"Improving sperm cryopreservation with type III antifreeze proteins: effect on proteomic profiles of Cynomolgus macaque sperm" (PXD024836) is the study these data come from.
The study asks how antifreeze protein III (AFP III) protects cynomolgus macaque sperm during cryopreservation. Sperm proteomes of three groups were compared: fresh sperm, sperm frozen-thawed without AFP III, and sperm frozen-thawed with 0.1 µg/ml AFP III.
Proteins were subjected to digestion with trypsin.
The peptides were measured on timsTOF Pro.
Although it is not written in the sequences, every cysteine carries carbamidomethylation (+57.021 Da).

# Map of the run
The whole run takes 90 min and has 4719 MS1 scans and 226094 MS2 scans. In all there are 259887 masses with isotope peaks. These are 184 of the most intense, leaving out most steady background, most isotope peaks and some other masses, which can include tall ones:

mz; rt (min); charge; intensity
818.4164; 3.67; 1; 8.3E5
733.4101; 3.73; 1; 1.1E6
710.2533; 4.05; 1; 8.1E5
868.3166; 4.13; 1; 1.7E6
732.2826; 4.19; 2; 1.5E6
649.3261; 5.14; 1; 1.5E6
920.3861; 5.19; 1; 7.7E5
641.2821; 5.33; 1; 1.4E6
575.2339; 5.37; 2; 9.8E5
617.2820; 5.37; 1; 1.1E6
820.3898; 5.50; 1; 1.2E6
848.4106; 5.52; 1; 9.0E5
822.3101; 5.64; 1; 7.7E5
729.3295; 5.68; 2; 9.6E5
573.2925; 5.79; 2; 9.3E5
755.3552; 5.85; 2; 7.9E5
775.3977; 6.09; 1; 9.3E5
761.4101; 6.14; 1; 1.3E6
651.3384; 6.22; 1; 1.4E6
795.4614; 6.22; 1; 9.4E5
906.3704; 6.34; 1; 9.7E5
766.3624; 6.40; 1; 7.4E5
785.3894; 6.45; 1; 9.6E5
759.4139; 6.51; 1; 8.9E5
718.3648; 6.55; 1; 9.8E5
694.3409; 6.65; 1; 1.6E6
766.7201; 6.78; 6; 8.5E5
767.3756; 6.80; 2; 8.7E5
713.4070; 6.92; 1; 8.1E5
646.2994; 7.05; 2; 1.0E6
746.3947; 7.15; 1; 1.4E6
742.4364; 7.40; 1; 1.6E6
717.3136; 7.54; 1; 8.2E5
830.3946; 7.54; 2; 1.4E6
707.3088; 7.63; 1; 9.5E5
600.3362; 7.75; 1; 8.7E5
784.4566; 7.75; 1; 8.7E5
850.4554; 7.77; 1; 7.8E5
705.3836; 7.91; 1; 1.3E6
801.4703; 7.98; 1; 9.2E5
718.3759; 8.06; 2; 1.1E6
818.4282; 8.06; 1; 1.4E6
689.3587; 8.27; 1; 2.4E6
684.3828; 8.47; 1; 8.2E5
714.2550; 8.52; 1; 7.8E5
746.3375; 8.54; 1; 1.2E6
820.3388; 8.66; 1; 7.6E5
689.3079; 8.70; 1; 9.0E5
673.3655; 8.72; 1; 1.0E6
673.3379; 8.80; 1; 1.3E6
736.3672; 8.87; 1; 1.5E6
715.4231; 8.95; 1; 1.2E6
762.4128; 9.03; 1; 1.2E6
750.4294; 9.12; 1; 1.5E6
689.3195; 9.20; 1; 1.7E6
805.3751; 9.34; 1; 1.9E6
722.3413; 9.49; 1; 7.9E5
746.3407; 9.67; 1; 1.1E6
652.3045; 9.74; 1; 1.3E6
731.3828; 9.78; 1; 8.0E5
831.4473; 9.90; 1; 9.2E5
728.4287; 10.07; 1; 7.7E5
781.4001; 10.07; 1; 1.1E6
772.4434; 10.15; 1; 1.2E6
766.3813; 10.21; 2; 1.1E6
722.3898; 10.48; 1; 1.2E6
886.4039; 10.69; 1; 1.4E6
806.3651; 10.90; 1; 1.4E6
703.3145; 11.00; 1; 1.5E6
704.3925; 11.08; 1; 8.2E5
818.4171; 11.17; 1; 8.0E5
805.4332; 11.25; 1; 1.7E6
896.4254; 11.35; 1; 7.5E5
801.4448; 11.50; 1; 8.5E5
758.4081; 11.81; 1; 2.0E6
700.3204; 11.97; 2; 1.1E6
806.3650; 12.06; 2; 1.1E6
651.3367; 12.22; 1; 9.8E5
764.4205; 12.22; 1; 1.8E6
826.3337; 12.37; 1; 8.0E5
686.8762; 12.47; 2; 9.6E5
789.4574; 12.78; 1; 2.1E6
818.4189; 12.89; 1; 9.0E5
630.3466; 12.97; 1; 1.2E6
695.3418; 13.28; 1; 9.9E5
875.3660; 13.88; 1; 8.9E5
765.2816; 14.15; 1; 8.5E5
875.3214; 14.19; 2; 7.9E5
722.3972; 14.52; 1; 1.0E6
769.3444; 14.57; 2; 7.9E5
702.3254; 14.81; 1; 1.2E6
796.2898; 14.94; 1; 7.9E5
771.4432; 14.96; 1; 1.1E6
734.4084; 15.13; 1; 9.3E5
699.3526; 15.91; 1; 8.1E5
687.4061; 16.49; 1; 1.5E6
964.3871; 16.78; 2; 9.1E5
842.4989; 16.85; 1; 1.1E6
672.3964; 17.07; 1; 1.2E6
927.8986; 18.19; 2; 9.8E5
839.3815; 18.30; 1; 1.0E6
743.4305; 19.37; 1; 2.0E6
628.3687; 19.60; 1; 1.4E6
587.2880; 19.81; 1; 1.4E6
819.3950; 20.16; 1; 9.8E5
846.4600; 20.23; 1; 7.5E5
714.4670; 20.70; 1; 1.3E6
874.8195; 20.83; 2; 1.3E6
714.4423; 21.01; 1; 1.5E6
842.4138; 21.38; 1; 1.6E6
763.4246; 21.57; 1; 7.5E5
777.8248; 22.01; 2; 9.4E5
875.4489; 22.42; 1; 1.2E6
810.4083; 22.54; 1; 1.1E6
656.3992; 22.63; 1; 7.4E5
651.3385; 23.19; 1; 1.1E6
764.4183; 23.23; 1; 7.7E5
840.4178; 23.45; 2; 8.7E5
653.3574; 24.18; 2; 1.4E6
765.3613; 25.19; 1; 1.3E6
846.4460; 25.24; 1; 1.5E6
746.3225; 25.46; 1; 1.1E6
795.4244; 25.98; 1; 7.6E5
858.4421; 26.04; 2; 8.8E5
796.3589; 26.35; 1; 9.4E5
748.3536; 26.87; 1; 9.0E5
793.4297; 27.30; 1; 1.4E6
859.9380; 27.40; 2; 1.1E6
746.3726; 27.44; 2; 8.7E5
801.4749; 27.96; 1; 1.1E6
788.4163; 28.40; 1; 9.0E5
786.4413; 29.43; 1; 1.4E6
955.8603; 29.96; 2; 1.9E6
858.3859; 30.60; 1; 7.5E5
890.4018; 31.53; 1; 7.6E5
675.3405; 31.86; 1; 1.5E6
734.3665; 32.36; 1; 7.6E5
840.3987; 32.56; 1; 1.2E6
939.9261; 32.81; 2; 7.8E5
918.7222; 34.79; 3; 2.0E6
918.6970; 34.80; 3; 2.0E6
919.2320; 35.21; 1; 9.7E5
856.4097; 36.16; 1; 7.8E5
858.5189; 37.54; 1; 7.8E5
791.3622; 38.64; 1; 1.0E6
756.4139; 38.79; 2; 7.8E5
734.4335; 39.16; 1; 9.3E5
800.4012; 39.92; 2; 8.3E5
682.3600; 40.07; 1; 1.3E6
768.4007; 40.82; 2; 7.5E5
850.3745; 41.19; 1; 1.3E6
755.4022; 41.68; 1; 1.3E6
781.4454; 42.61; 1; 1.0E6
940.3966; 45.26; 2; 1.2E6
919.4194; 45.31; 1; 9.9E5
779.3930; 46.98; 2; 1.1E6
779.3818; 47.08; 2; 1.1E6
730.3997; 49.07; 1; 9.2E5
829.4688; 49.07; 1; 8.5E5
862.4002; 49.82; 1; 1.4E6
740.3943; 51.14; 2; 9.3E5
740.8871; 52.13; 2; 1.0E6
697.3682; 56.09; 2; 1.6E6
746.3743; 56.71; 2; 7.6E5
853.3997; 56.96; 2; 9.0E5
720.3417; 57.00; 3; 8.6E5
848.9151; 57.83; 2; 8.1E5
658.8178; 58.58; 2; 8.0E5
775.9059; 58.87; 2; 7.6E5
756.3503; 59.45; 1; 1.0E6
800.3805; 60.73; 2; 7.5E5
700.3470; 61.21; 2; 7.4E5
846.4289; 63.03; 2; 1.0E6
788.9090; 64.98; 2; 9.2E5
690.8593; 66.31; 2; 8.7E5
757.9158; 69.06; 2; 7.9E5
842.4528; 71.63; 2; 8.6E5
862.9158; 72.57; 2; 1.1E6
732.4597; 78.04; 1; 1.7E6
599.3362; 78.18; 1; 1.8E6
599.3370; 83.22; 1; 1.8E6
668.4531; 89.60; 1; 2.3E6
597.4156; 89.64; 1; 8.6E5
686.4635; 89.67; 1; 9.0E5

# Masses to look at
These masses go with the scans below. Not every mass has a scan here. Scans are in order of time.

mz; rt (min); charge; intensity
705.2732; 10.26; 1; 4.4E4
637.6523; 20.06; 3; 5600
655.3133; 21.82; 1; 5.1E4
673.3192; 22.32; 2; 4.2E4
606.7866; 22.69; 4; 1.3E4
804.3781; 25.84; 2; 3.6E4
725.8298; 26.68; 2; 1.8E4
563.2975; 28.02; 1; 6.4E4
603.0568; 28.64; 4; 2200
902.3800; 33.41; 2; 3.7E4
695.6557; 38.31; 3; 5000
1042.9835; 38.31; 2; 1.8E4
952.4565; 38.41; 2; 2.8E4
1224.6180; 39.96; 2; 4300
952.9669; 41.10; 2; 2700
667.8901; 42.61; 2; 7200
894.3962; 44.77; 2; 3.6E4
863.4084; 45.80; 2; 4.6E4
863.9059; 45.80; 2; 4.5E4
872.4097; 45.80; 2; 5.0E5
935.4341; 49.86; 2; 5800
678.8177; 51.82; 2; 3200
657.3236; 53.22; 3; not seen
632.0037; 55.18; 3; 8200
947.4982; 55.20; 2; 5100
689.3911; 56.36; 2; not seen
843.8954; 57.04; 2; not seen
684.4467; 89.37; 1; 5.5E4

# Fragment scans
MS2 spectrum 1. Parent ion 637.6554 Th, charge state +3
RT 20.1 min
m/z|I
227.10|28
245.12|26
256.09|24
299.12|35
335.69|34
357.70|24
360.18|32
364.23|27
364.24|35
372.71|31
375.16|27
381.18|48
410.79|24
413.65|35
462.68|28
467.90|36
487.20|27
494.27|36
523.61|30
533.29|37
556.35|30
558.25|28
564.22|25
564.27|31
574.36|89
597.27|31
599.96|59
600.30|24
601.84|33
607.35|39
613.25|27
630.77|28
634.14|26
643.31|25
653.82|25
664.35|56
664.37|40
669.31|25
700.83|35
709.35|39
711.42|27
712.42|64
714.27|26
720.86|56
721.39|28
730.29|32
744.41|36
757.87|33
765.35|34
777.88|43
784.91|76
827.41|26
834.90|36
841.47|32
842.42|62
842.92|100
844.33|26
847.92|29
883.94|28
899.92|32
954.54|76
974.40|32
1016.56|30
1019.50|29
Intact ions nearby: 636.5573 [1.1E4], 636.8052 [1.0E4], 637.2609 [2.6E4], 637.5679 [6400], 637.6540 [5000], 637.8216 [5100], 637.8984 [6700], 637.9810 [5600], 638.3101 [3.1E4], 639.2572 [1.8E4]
What it could be:
  LNDGGENKEPLHILHPQ: 90%
Fragment annotation:
y2-NH3: 227.10
internal LHI: 364.23
y6^2: 372.71
y3: 381.18
y4: 494.27
y14^3: 523.61
y9-H2O^2: 533.29
internal PLHIL: 574.36
y16^3: 599.96
y5: 607.35
b13-NH3^2: 700.83
b13^2: 709.35
y6: 744.41
y14^2: 784.91
y15^2: 842.42
y15^2 13C: 842.92
y8: 954.54

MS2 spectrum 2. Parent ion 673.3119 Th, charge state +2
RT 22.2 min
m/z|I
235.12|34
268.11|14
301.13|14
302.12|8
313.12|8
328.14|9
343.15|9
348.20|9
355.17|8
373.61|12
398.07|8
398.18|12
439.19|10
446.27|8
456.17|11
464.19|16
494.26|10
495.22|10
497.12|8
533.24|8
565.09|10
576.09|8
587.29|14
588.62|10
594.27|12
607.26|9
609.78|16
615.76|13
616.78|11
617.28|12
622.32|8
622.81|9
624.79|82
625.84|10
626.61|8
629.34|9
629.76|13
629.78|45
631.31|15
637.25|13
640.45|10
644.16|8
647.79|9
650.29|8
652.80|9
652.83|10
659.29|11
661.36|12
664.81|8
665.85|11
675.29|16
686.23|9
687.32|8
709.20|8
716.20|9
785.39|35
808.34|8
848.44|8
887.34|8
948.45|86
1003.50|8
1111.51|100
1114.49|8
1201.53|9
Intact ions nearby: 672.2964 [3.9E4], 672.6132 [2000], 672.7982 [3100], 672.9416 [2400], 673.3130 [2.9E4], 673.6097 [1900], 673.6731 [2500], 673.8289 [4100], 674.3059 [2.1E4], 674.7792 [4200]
What it could be:
  PHYYYQFTAR: 99%
Fragment annotation:
b2: 235.12
b3: 398.18
internal YQF: 439.19
internal HYY: 464.19
y5: 622.32
y9^2: 624.79
y6: 785.39
y7: 948.45
y8: 1111.51

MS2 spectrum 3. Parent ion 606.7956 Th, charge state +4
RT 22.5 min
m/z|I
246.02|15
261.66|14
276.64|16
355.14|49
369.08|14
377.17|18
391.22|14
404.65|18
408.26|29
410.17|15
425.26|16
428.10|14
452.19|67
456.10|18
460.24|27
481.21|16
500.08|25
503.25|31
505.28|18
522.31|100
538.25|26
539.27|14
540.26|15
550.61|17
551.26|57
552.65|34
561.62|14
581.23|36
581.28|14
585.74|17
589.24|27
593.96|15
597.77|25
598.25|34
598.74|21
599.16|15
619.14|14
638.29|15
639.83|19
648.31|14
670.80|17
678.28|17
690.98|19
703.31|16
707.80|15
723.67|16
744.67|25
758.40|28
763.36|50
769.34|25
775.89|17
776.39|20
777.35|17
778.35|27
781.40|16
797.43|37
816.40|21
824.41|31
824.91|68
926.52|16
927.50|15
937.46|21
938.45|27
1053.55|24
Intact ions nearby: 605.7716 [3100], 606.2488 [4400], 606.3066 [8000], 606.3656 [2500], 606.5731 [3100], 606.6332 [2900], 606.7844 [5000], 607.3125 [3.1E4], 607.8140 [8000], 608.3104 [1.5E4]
What it could be:
  VPPPCPEPSSVSHQQFQPLHR: 90%
Fragment annotation:
y4^2: 261.66
internal PPC: 355.14
b4: 391.22
y3: 425.26
internal PPPC: 452.19
internal SHQQ: 481.21
y4-NH3: 505.28
y4: 522.31
b5: 551.26
b6: 648.31
y13^2: 775.89
y13^2 13C: 776.39
b7: 777.35
y6: 797.43
y14^2: 824.41
y16^2: 937.46
y8: 1053.55

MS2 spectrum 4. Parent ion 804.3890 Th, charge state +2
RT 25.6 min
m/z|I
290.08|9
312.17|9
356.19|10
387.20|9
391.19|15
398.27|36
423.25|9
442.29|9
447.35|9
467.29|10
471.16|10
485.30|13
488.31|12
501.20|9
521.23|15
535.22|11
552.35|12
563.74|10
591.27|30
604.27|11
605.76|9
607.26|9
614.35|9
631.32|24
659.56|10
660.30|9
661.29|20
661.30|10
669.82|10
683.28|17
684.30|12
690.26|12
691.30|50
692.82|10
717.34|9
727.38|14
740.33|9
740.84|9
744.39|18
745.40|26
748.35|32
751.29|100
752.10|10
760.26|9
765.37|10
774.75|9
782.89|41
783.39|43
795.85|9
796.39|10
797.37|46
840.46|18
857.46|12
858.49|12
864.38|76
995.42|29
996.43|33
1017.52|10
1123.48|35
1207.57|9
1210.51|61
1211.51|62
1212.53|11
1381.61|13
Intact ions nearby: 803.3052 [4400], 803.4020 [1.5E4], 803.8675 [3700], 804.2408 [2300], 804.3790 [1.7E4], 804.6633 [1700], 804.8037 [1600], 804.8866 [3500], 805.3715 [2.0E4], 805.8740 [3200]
What it could be: none found

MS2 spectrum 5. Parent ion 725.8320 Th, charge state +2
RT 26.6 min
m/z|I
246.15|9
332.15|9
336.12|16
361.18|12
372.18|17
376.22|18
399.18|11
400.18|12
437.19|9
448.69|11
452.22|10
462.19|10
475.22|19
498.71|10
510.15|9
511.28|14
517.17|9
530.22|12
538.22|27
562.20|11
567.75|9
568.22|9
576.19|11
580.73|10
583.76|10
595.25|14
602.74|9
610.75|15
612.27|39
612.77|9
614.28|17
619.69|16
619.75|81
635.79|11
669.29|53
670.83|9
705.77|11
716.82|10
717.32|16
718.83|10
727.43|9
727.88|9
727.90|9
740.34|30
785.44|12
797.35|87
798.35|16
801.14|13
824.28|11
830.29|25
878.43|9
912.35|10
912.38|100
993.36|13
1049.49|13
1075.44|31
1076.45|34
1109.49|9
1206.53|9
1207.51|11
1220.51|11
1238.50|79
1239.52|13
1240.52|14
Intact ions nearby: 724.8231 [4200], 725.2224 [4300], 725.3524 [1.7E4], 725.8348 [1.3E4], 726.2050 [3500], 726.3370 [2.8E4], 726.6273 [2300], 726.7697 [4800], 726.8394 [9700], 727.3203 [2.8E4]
What it could be:
  IVYYDGQHNDAR: 99%
Fragment annotation:
y2: 246.15
internal YDG: 336.12
y3: 361.18
b3: 376.22
y7^2: 399.18
y4: 475.22
y9^2: 538.22
y5-NH3: 595.25
y10-H2O^2: 610.75
y5: 612.27
y10^2: 619.75
y11^2: 669.29
prec-H2O^2: 716.82
prec-NH3^2: 717.32
y6: 740.34
y7: 797.35
y8: 912.38
y9: 1075.44
y9 13C: 1076.45
y10: 1238.50

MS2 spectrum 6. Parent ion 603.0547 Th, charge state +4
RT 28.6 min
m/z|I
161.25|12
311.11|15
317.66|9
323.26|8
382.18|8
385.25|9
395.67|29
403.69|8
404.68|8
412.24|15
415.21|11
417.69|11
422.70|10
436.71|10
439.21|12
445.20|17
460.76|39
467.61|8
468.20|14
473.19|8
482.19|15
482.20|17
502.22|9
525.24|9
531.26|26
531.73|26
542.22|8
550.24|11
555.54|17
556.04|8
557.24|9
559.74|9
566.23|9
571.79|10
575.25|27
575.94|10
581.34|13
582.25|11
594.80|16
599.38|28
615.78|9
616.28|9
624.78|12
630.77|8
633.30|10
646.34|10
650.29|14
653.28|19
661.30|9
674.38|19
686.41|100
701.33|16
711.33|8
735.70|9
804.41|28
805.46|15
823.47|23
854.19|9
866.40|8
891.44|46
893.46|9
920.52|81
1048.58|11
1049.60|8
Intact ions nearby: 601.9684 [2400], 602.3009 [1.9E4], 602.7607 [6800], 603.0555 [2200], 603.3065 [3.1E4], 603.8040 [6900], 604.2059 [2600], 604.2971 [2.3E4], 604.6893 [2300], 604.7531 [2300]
What it could be:
  [+42.0106]-MHKEEHEVSVLGAPHSTILPR: 99%
Fragment annotation:
y3: 385.25
y7^2: 412.24
b3: 439.21
y8^2: 460.76
b7-H2O^2: 473.19
b7^2: 482.20
b8^2: 531.73
b4-H2O: 550.24
b9-H2O^2: 566.23
b9^2: 575.25
y11^2: 581.34
y5: 599.38
b10-H2O^2: 615.78
b10-NH3^2: 616.28
b10^2: 624.78
y13^2: 674.38
y6: 686.41
b12-NH3^2: 701.33
y7-H2O: 805.46
y7: 823.47
y8: 920.52
y10: 1048.58

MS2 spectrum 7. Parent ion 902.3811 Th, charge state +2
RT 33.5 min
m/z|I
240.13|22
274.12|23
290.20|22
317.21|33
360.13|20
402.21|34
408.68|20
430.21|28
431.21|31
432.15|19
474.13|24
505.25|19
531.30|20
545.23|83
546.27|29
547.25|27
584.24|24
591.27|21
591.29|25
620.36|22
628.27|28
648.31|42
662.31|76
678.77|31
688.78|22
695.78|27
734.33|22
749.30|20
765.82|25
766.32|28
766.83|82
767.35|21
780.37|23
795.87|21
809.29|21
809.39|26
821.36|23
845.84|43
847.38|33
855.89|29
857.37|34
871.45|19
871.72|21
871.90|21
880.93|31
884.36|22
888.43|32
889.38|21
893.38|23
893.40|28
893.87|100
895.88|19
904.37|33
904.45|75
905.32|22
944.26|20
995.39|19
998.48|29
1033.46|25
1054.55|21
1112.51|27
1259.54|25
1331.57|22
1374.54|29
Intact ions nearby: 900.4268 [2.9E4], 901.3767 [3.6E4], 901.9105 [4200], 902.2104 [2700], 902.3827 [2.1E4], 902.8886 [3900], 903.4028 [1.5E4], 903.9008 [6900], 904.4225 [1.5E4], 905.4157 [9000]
What it could be:
  LCGVDM[+15.9949]DTSFANCGLK: 99%
Fragment annotation:
b2: 274.12
y3: 317.21
b4: 430.21
internal CGVD: 432.15
b5: 545.23
y5: 591.29
b6-CH4SO: 628.27
y6: 662.31
y12-H2O^2: 678.77
y14^2: 765.82
y7: 809.39
y15^2: 845.84
prec-H2O^2: 893.38
prec-NH3^2: 893.87
b9: 995.39
y10: 1112.51
y11: 1259.54
y12: 1374.54

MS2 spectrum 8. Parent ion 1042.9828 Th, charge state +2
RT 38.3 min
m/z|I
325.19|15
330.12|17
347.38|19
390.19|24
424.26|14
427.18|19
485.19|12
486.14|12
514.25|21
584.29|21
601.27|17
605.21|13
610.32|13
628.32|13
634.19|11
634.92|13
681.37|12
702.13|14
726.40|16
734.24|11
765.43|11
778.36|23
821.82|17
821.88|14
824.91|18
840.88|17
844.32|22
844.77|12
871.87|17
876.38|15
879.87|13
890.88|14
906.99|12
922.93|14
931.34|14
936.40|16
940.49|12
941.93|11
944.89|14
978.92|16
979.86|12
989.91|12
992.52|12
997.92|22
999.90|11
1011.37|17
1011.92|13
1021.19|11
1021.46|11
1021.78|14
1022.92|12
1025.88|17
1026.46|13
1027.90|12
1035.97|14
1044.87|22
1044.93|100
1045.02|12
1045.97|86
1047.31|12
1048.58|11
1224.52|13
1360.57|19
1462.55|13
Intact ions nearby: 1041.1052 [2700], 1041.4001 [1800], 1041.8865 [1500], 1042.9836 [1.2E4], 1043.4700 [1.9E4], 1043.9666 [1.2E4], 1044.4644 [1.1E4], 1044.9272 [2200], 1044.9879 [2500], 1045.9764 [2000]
What it could be:
  IDDVAIVGHADNSCVWASR: 45%
Fragment annotation:
b5: 514.25
b7: 726.40
b8-H2O: 765.43
y6: 778.36
y15^2: 821.88

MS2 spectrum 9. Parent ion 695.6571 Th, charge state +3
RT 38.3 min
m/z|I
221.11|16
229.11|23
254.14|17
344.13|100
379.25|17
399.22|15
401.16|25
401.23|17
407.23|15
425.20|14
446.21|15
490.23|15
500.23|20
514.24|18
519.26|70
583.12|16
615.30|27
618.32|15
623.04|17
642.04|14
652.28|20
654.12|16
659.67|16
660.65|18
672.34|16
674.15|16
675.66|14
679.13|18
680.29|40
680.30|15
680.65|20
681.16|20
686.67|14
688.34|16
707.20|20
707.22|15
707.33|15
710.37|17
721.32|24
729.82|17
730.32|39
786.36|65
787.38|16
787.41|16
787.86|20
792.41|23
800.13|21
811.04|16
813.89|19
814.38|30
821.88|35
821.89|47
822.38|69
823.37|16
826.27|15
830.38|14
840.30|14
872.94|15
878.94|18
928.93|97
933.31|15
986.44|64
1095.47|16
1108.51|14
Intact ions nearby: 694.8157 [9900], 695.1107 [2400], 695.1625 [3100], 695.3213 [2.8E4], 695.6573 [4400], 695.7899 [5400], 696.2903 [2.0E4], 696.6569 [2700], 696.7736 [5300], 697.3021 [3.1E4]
What it could be:
  IDDVAIVGHADNSCVWASR: 90%
Fragment annotation:
b2: 229.11
b3: 344.13
internal DVAI: 399.22
internal DDVA: 401.16
b4-H2O: 425.20
y8^2: 490.23
b5: 514.24
y4: 519.26
y5: 618.32
y12^2: 680.30
y13-NH3^2: 721.32
y13^2: 729.82
y14^2: 786.36
y15^2: 821.89
y17^2: 928.93
y18^2: 986.44

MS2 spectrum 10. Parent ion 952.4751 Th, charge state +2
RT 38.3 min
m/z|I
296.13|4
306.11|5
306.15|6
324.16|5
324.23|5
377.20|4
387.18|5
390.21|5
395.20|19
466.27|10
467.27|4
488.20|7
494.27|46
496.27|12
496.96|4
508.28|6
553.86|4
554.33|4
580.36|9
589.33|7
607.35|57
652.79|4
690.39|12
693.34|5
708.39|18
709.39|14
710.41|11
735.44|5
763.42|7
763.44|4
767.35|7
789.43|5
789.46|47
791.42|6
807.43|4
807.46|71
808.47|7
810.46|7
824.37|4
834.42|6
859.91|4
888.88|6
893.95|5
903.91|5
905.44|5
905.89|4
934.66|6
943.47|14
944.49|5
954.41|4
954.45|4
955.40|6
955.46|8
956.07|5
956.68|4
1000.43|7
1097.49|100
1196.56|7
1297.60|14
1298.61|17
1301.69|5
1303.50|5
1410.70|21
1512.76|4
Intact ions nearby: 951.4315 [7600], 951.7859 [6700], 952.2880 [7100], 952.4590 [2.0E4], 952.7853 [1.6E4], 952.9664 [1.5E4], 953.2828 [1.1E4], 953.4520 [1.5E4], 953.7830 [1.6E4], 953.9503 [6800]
What it could be:
  VHSAVITVPAYFNDSQR: 98%
Fragment annotation:
internal HSA: 296.13
b3-H2O: 306.15
b3: 324.16
b4-H2O: 377.20
y3: 390.21
b4: 395.20
a5: 466.27
y4-NH3: 488.20
b5: 494.27
b6-H2O: 589.33
b6: 607.35
b7-H2O: 690.39
b7: 708.39
b8-H2O: 789.46
b8: 807.46
y15^2: 834.42
y16-H2O^2: 893.95
prec-H2O^2: 943.47
y8: 1000.43
y9: 1097.49
y10: 1196.56
y11: 1297.60
y11 13C: 1298.61
y12: 1410.70

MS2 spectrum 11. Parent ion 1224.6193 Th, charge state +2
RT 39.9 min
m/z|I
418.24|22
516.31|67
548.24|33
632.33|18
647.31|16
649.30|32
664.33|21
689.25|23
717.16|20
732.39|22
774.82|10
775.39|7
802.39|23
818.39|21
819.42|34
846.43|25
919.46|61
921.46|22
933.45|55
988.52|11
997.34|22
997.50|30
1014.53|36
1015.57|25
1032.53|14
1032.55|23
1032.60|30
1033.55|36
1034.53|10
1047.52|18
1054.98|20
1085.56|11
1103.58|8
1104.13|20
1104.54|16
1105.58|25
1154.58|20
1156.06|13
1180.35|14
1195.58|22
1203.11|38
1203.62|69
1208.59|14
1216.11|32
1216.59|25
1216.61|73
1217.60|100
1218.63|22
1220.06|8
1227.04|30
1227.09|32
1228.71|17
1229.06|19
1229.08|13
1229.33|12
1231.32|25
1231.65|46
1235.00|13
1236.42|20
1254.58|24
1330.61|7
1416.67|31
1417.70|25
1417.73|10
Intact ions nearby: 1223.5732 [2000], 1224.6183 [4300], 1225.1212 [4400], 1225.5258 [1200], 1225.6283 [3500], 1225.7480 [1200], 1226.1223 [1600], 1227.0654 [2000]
What it could be:
  AAYNQVK[+43.0058]TIAQGNLSNTDVQAAK: 40%
Fragment annotation:
y5: 516.31
b5: 548.24
b6: 647.31
y13-H2O^2: 664.33
y7: 732.39
y8: 846.43
b8: 919.46
y9: 933.45
b9-H2O: 1014.53
b9: 1032.55
b10-H2O: 1085.56
b10: 1103.58
prec-NH3^2: 1216.11
prec-NH3^2 13C: 1216.61
y12: 1217.60
b11: 1231.65
y14: 1416.67

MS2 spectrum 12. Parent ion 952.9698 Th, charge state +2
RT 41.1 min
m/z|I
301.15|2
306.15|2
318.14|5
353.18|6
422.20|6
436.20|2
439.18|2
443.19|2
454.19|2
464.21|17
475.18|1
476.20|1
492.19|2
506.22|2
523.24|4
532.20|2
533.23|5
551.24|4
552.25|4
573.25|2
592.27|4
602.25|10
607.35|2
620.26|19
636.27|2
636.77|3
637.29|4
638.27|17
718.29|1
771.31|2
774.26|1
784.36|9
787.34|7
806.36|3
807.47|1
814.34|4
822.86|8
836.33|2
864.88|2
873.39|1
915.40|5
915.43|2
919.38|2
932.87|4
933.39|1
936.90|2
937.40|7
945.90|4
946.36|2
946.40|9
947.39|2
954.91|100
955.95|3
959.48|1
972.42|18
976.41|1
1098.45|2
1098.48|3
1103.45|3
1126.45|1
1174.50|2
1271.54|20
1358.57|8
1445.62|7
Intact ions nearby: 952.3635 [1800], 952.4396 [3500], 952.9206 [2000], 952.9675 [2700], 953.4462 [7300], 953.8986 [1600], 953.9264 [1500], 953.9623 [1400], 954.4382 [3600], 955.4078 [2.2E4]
What it could be:
  VHSAVITVPAYFNDSQ[+0.9840]R: 20%
  VHSAVITVPAYFNDSQR[+0.9840]: 15%
  VHSAVITVPAYFN[+0.9840]DSQR: 10%
Fragment annotation (top candidate):
y5-H2O: 602.25
b6: 607.35
y5: 620.26
b8: 807.47
y9: 1098.48

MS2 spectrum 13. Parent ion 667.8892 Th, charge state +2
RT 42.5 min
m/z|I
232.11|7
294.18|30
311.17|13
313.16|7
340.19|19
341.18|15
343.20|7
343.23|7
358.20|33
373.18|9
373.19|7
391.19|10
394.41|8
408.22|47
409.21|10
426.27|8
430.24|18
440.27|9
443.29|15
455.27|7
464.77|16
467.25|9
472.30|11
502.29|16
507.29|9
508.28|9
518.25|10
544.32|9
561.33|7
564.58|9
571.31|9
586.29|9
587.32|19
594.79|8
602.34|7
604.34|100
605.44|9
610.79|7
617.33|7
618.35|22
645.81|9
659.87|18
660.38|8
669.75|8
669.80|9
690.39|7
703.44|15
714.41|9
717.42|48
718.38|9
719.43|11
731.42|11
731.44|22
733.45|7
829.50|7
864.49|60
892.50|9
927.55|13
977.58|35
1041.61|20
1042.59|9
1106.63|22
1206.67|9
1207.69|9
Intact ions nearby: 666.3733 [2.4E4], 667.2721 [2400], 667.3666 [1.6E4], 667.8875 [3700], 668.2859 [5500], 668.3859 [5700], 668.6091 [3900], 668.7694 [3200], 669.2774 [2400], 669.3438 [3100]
What it could be:
  KTQIFLPVNFK: 99%
Fragment annotation:
y2: 294.18
b3-H2O: 340.19
b3-NH3: 341.18
b3: 358.20
y3-NH3: 391.19
y3: 408.22
y4: 507.29
y5-NH3: 587.32
y5: 604.34
b5: 618.35
a6: 703.44
b6-NH3: 714.41
y6: 717.42
b6: 731.44
y7: 864.49
b8: 927.55
y8: 977.58
b9: 1041.61
y10: 1206.67

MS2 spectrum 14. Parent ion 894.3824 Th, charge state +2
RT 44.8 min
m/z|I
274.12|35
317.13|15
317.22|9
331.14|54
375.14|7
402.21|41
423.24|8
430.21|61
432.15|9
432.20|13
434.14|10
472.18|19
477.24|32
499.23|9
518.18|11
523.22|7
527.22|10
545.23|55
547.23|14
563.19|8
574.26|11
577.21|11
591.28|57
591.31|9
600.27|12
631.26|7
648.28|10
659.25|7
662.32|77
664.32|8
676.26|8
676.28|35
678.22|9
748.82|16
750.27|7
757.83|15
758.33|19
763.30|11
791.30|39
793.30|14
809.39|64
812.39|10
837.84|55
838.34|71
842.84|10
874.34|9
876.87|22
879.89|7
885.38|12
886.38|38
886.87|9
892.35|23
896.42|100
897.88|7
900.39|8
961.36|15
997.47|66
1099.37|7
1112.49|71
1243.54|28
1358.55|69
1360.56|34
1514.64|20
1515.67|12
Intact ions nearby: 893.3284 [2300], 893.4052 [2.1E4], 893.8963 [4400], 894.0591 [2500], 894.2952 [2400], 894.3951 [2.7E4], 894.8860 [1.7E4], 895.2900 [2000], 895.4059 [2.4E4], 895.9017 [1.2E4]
Against scan 7, the neutral mass is about 16.00 Da lighter. The peaks in common include scan 7's b2, b4, b5, y3, y5, y6, y7 and y10. Shifted by that mass, divided by the ion's charge: that scan's y11 to 1243.54, y12 to 1358.55, y14^2 to 757.83, y15^2 to 837.84.
What it could be:
  LCGVDMDTSFANCGLK: 99%
Fragment annotation:
b2: 274.12
internal CGV: 317.13
y3: 317.22
b3: 331.14
a4: 402.21
b4: 430.21
internal CGVD: 432.15
y4: 477.24
b5-H2O: 527.22
b5: 545.23
y5-NH3: 574.26
y5: 591.28
a6: 648.28
y6: 662.32
b6: 676.28
y14-H2O^2: 748.82
y14^2: 757.83
y14^2 13C: 758.33
a7: 763.30
b7: 791.30
y7: 809.39
y15^2: 837.84
y15^2 13C: 838.34
b8-H2O: 874.34
prec-H2O^2: 885.38
b8: 892.35
y8: 896.42
b9-H2O: 961.36
y9: 997.47
y10: 1112.49
y11: 1243.54
y12: 1358.55
y14: 1514.64

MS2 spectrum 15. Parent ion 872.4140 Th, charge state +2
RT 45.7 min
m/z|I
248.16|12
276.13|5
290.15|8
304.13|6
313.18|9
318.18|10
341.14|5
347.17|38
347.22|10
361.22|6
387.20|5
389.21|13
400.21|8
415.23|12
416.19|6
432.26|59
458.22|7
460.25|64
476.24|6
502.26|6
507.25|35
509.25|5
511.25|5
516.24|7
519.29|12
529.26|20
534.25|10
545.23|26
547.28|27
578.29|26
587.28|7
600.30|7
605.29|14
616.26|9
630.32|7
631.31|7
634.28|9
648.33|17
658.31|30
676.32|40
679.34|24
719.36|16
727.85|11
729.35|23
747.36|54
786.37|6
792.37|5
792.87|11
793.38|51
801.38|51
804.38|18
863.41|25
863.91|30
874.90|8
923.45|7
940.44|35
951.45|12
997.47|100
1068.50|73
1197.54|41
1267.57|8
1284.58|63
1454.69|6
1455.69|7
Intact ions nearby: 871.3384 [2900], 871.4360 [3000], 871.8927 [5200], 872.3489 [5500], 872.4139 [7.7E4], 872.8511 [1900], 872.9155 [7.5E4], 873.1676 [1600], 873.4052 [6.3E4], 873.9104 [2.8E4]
What it could be:
  AAFGLSEAGFNTACVTK: 99%
Fragment annotation:
y2: 248.16
internal AFG: 276.13
b3: 290.15
internal FGL: 318.18
b4: 347.17
y3: 347.22
internal AFGL: 389.21
a5: 432.26
b5: 460.25
y4: 507.25
a6: 519.29
b6: 547.28
y5: 578.29
y12-NH3^2: 634.28
a7: 648.33
b7-H2O: 658.31
b7: 676.32
y6: 679.34
y14^2: 727.85
b8-H2O: 729.35
b8: 747.36
b9-H2O: 786.37
y15-H2O^2: 792.37
y7: 793.38
y15^2: 801.38
b9: 804.38
prec-H2O^2: 863.41
prec-NH3^2: 863.91
a10: 923.45
y8: 940.44
b10: 951.45
y9: 997.47
y10: 1068.50
y11: 1197.54
y12: 1284.58
y14: 1454.69
y14 13C: 1455.69

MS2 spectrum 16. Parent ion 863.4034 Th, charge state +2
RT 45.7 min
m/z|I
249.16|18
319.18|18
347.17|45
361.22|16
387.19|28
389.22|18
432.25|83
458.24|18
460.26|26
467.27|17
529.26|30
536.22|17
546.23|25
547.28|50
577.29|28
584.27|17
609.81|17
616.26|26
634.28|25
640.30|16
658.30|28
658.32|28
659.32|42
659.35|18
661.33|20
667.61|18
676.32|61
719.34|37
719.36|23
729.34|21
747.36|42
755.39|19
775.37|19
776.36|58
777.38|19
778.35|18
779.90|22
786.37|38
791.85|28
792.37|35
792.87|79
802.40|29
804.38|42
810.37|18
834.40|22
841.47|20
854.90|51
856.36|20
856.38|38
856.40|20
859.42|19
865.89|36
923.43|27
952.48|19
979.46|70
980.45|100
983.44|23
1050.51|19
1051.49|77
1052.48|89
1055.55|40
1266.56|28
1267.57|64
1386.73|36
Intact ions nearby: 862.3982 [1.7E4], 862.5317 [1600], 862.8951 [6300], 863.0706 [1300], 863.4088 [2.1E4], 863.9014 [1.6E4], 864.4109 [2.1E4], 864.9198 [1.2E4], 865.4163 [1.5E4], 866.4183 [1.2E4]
What it could be:
  AAFGLSEAGFNT[-18.0106]ACVTK: 45%
  AAFGLSEAGFNTACVT[-18.0106]K: 45%
Fragment annotation (top candidate):
b4: 347.17
internal AFGL: 389.22
b5: 460.26
b6: 547.28
b7-H2O: 658.32
y6: 661.33
b7: 676.32
a8: 719.36
b8: 747.36
y7: 775.37
b9-H2O: 786.37
y15^2: 792.37
b9: 804.38
prec-NH3^2: 854.90
y9: 979.46
y12: 1266.56

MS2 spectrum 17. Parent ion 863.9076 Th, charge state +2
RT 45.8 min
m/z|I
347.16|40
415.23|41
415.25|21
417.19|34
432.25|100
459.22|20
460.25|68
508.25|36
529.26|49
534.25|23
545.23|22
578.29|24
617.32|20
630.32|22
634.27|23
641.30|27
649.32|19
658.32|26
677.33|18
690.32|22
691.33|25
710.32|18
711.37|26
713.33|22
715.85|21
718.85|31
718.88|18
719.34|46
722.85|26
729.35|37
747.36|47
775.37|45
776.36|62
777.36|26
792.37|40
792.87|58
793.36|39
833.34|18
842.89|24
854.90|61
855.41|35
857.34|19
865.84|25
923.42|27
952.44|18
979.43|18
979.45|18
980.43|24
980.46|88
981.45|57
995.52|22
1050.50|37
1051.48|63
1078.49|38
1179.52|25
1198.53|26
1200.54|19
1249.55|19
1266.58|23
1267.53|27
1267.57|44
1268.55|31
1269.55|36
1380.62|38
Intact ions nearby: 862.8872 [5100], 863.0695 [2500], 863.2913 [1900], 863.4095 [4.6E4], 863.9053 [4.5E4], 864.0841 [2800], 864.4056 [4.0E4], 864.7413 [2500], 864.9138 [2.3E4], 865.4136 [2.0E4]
What it could be:
  AAFGLSEAGFN[-17.0265]TACVTK: 40%
Fragment annotation:
b4: 347.16
b5: 460.25
y5: 578.29
b7-H2O: 658.32
y14-H2O^2: 710.32
y14^2: 719.34
b8-H2O: 729.35
b8: 747.36
y7: 776.36
y15^2: 792.87
prec-H2O^2: 854.90
y8: 923.42
y9: 980.46
y10: 1051.48
y12-H2O: 1249.55
y12: 1267.57

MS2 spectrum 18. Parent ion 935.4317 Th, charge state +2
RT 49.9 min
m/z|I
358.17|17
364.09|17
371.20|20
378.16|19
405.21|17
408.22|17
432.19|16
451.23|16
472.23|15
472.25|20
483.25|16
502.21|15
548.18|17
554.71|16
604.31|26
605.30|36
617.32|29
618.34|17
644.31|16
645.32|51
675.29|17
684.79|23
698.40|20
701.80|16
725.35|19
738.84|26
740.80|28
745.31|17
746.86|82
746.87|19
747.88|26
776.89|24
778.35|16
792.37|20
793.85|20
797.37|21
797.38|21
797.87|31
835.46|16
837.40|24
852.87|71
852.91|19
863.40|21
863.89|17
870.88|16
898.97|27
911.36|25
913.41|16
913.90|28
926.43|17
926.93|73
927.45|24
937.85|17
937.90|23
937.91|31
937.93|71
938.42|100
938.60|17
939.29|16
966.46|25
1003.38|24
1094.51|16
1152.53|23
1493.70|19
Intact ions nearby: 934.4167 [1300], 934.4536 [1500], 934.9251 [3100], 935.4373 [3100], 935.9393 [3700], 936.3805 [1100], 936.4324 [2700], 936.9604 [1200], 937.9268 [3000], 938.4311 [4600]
What it could be:
  FETPGIMQFTNEEK[+43.0058]R: 80%
Fragment annotation:
b3: 378.16
y4: 604.31
a6: 617.32
b6: 645.32
y12^2: 746.86
y13^2: 797.38
prec-H2O^2: 926.43
prec-NH3^2: 926.93
y7: 966.46
y8: 1094.51
b10: 1152.53

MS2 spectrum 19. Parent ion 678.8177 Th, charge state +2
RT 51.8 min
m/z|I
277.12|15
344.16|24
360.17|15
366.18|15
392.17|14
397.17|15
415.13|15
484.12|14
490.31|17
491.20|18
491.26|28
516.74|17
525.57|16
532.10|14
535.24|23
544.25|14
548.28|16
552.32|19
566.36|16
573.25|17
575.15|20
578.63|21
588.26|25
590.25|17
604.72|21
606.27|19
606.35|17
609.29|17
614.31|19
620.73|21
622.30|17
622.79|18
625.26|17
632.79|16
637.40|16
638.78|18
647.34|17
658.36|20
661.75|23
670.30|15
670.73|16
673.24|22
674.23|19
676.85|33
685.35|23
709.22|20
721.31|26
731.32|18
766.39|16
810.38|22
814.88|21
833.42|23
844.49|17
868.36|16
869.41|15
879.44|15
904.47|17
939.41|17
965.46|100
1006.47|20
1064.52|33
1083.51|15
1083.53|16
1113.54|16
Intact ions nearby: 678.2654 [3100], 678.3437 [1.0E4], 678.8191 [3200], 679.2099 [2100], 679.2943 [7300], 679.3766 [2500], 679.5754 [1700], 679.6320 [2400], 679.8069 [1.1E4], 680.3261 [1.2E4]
What it could be:
  EYVDQLWFEK: 65%
Fragment annotation:
y4: 609.29
y9^2: 614.31
b6-NH3: 731.32
y6-NH3: 833.42
y7: 965.46
y8: 1064.52

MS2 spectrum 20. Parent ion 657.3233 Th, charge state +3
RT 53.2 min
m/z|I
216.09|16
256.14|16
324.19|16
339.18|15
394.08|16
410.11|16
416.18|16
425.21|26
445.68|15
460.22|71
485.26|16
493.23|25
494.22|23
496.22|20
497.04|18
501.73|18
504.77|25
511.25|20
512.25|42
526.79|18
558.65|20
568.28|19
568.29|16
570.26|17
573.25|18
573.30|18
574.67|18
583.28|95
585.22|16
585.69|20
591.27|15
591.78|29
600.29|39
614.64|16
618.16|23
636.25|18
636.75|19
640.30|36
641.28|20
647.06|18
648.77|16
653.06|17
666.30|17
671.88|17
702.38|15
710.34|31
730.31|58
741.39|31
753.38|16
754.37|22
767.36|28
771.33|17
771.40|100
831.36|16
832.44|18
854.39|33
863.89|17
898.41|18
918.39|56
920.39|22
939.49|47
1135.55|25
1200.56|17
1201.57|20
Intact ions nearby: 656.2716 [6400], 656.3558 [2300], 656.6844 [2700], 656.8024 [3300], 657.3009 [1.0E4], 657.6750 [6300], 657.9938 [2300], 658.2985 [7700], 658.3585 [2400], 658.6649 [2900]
What it could be:
  PTPTNFLPAISTM[+15.9949]ASSYR: 99%
Fragment annotation:
internal TN: 216.09
y7^2: 416.18
y3: 425.21
internal PTNF: 460.22
b5-H2O: 493.23
b5-NH3: 494.22
b5: 511.25
y4: 512.25
y11-CH4SO^2: 568.28
y5: 583.28
y11-H2O^2: 591.27
y11^2: 600.29
b6-H2O: 640.30
b6-NH3: 641.28
y6: 730.31
b7-H2O: 753.38
b7-NH3: 754.37
y7-CH4SO: 767.36
b7: 771.40
y7: 831.36
y8-CH4SO: 854.39
y8: 918.39
b9: 939.49

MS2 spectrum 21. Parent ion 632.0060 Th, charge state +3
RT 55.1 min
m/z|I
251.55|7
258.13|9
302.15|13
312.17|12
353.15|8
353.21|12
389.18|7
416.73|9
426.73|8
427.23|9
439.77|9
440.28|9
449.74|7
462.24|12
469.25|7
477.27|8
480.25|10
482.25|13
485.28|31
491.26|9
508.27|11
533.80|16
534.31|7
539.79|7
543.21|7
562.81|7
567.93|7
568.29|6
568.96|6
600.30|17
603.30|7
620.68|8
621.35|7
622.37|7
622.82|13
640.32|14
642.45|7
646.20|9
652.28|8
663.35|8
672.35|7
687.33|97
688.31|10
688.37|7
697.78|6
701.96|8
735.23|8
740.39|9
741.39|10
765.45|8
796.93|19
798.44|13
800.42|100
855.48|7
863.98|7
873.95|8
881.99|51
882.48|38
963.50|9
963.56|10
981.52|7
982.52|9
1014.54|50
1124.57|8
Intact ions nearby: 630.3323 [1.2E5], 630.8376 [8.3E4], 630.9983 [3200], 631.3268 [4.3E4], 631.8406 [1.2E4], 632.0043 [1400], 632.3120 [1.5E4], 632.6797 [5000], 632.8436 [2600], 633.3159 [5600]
What it could be:
  MGLLSLHQTILSDVNPR: 99%
Fragment annotation:
b3: 302.15
internal LHQT: 480.25
b9-H2O^2: 482.25
y4: 485.28
b9^2: 491.26
y10-H2O^2: 562.81
y5: 600.30
y11^2: 640.32
y6: 687.33
y12-NH3^2: 688.37
y13^2: 740.39
y14^2: 796.93
y7: 800.42
y16^2: 881.99
b9-H2O: 963.50
b9: 981.52
b9 13C: 982.52
y9: 1014.54
y10-H2O: 1124.57

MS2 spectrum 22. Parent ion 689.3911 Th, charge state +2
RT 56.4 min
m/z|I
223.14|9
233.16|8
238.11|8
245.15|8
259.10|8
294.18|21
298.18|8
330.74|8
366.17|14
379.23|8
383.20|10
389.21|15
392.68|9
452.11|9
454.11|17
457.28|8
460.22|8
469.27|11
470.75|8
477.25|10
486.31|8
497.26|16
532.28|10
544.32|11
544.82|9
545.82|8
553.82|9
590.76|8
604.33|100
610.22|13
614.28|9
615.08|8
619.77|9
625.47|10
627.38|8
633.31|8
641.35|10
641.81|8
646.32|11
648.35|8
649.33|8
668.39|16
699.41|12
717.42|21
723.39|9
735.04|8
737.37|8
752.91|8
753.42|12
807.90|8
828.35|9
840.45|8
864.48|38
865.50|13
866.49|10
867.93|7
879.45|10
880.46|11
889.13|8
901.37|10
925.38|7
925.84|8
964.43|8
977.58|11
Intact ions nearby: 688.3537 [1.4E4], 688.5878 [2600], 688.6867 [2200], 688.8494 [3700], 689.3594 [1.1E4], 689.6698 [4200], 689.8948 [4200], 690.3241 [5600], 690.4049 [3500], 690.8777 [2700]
Compared with scan 13, the neutral mass is about 43.00 Da heavier. Shared peaks include scan 13's y2, y5, y6, y7 and y8.
What it could be:
  K[+43.0058]TQIFLPVNFK: 90%
Fragment annotation:
a2: 245.15
y2: 294.18
b3-H2O: 383.20
b4-NH3: 497.26
y5: 604.33
y6: 717.42
y7: 864.48
y8: 977.58

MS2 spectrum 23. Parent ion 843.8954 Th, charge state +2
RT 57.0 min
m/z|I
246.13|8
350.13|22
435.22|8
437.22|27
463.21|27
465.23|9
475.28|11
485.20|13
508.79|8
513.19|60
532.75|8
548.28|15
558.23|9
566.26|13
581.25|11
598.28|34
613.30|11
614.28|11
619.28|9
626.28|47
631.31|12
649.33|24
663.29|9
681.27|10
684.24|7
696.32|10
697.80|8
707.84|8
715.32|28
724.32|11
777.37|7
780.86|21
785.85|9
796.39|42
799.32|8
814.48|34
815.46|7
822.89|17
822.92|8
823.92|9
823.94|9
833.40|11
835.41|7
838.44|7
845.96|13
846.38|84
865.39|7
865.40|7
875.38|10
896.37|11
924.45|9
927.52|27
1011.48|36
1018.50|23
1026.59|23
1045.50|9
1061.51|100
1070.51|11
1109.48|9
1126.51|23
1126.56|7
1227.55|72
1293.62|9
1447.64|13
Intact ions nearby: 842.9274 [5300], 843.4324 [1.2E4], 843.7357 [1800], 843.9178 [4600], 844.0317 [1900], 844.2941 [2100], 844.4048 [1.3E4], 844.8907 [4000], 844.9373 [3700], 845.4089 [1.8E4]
What it could be: no peptide assigned

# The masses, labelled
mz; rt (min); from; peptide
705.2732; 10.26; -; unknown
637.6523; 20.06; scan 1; LNDGGENKEPLHILHPQ
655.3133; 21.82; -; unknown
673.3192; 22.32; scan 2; PHYYYQFTAR
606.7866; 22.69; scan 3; VPPPCPEPSSVSHQQFQPLHR
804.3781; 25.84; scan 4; unknown
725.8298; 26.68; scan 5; IVYYDGQHNDAR
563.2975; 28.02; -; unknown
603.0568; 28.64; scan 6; [+42.0106]-MHKEEHEVSVLGAPHSTILPR
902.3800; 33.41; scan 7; LCGVDM[+15.9949]DTSFANCGLK
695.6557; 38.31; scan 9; IDDVAIVGHADNSCVWASR
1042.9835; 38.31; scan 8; IDDVAIVGHADNSCVWASR (only a guess)
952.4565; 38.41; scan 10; VHSAVITVPAYFNDSQR
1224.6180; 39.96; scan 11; AAYNQVK[+43.0058]TIAQGNLSNTDVQAAK (only a guess)
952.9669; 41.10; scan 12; VHSAVITVPAYFNDSQ[+0.9840]R (only a guess)
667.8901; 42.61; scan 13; KTQIFLPVNFK
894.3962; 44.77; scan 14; LCGVDMDTSFANCGLK
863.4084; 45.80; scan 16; AAFGLSEAGFNT[-18.0106]ACVTK (site uncertain)
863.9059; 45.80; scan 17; AAFGLSEAGFN[-17.0265]TACVTK (only a guess)
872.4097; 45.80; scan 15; AAFGLSEAGFNTACVTK
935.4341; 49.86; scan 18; FETPGIMQFTNEEK[+43.0058]R (uncertain)
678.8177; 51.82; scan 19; EYVDQLWFEK (uncertain)
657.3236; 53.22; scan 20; PTPTNFLPAISTM[+15.9949]ASSYR
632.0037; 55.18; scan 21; MGLLSLHQTILSDVNPR
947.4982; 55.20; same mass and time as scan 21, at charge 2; MGLLSLHQTILSDVNPR
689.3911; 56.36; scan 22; K[+43.0058]TQIFLPVNFK
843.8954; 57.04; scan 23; unknown
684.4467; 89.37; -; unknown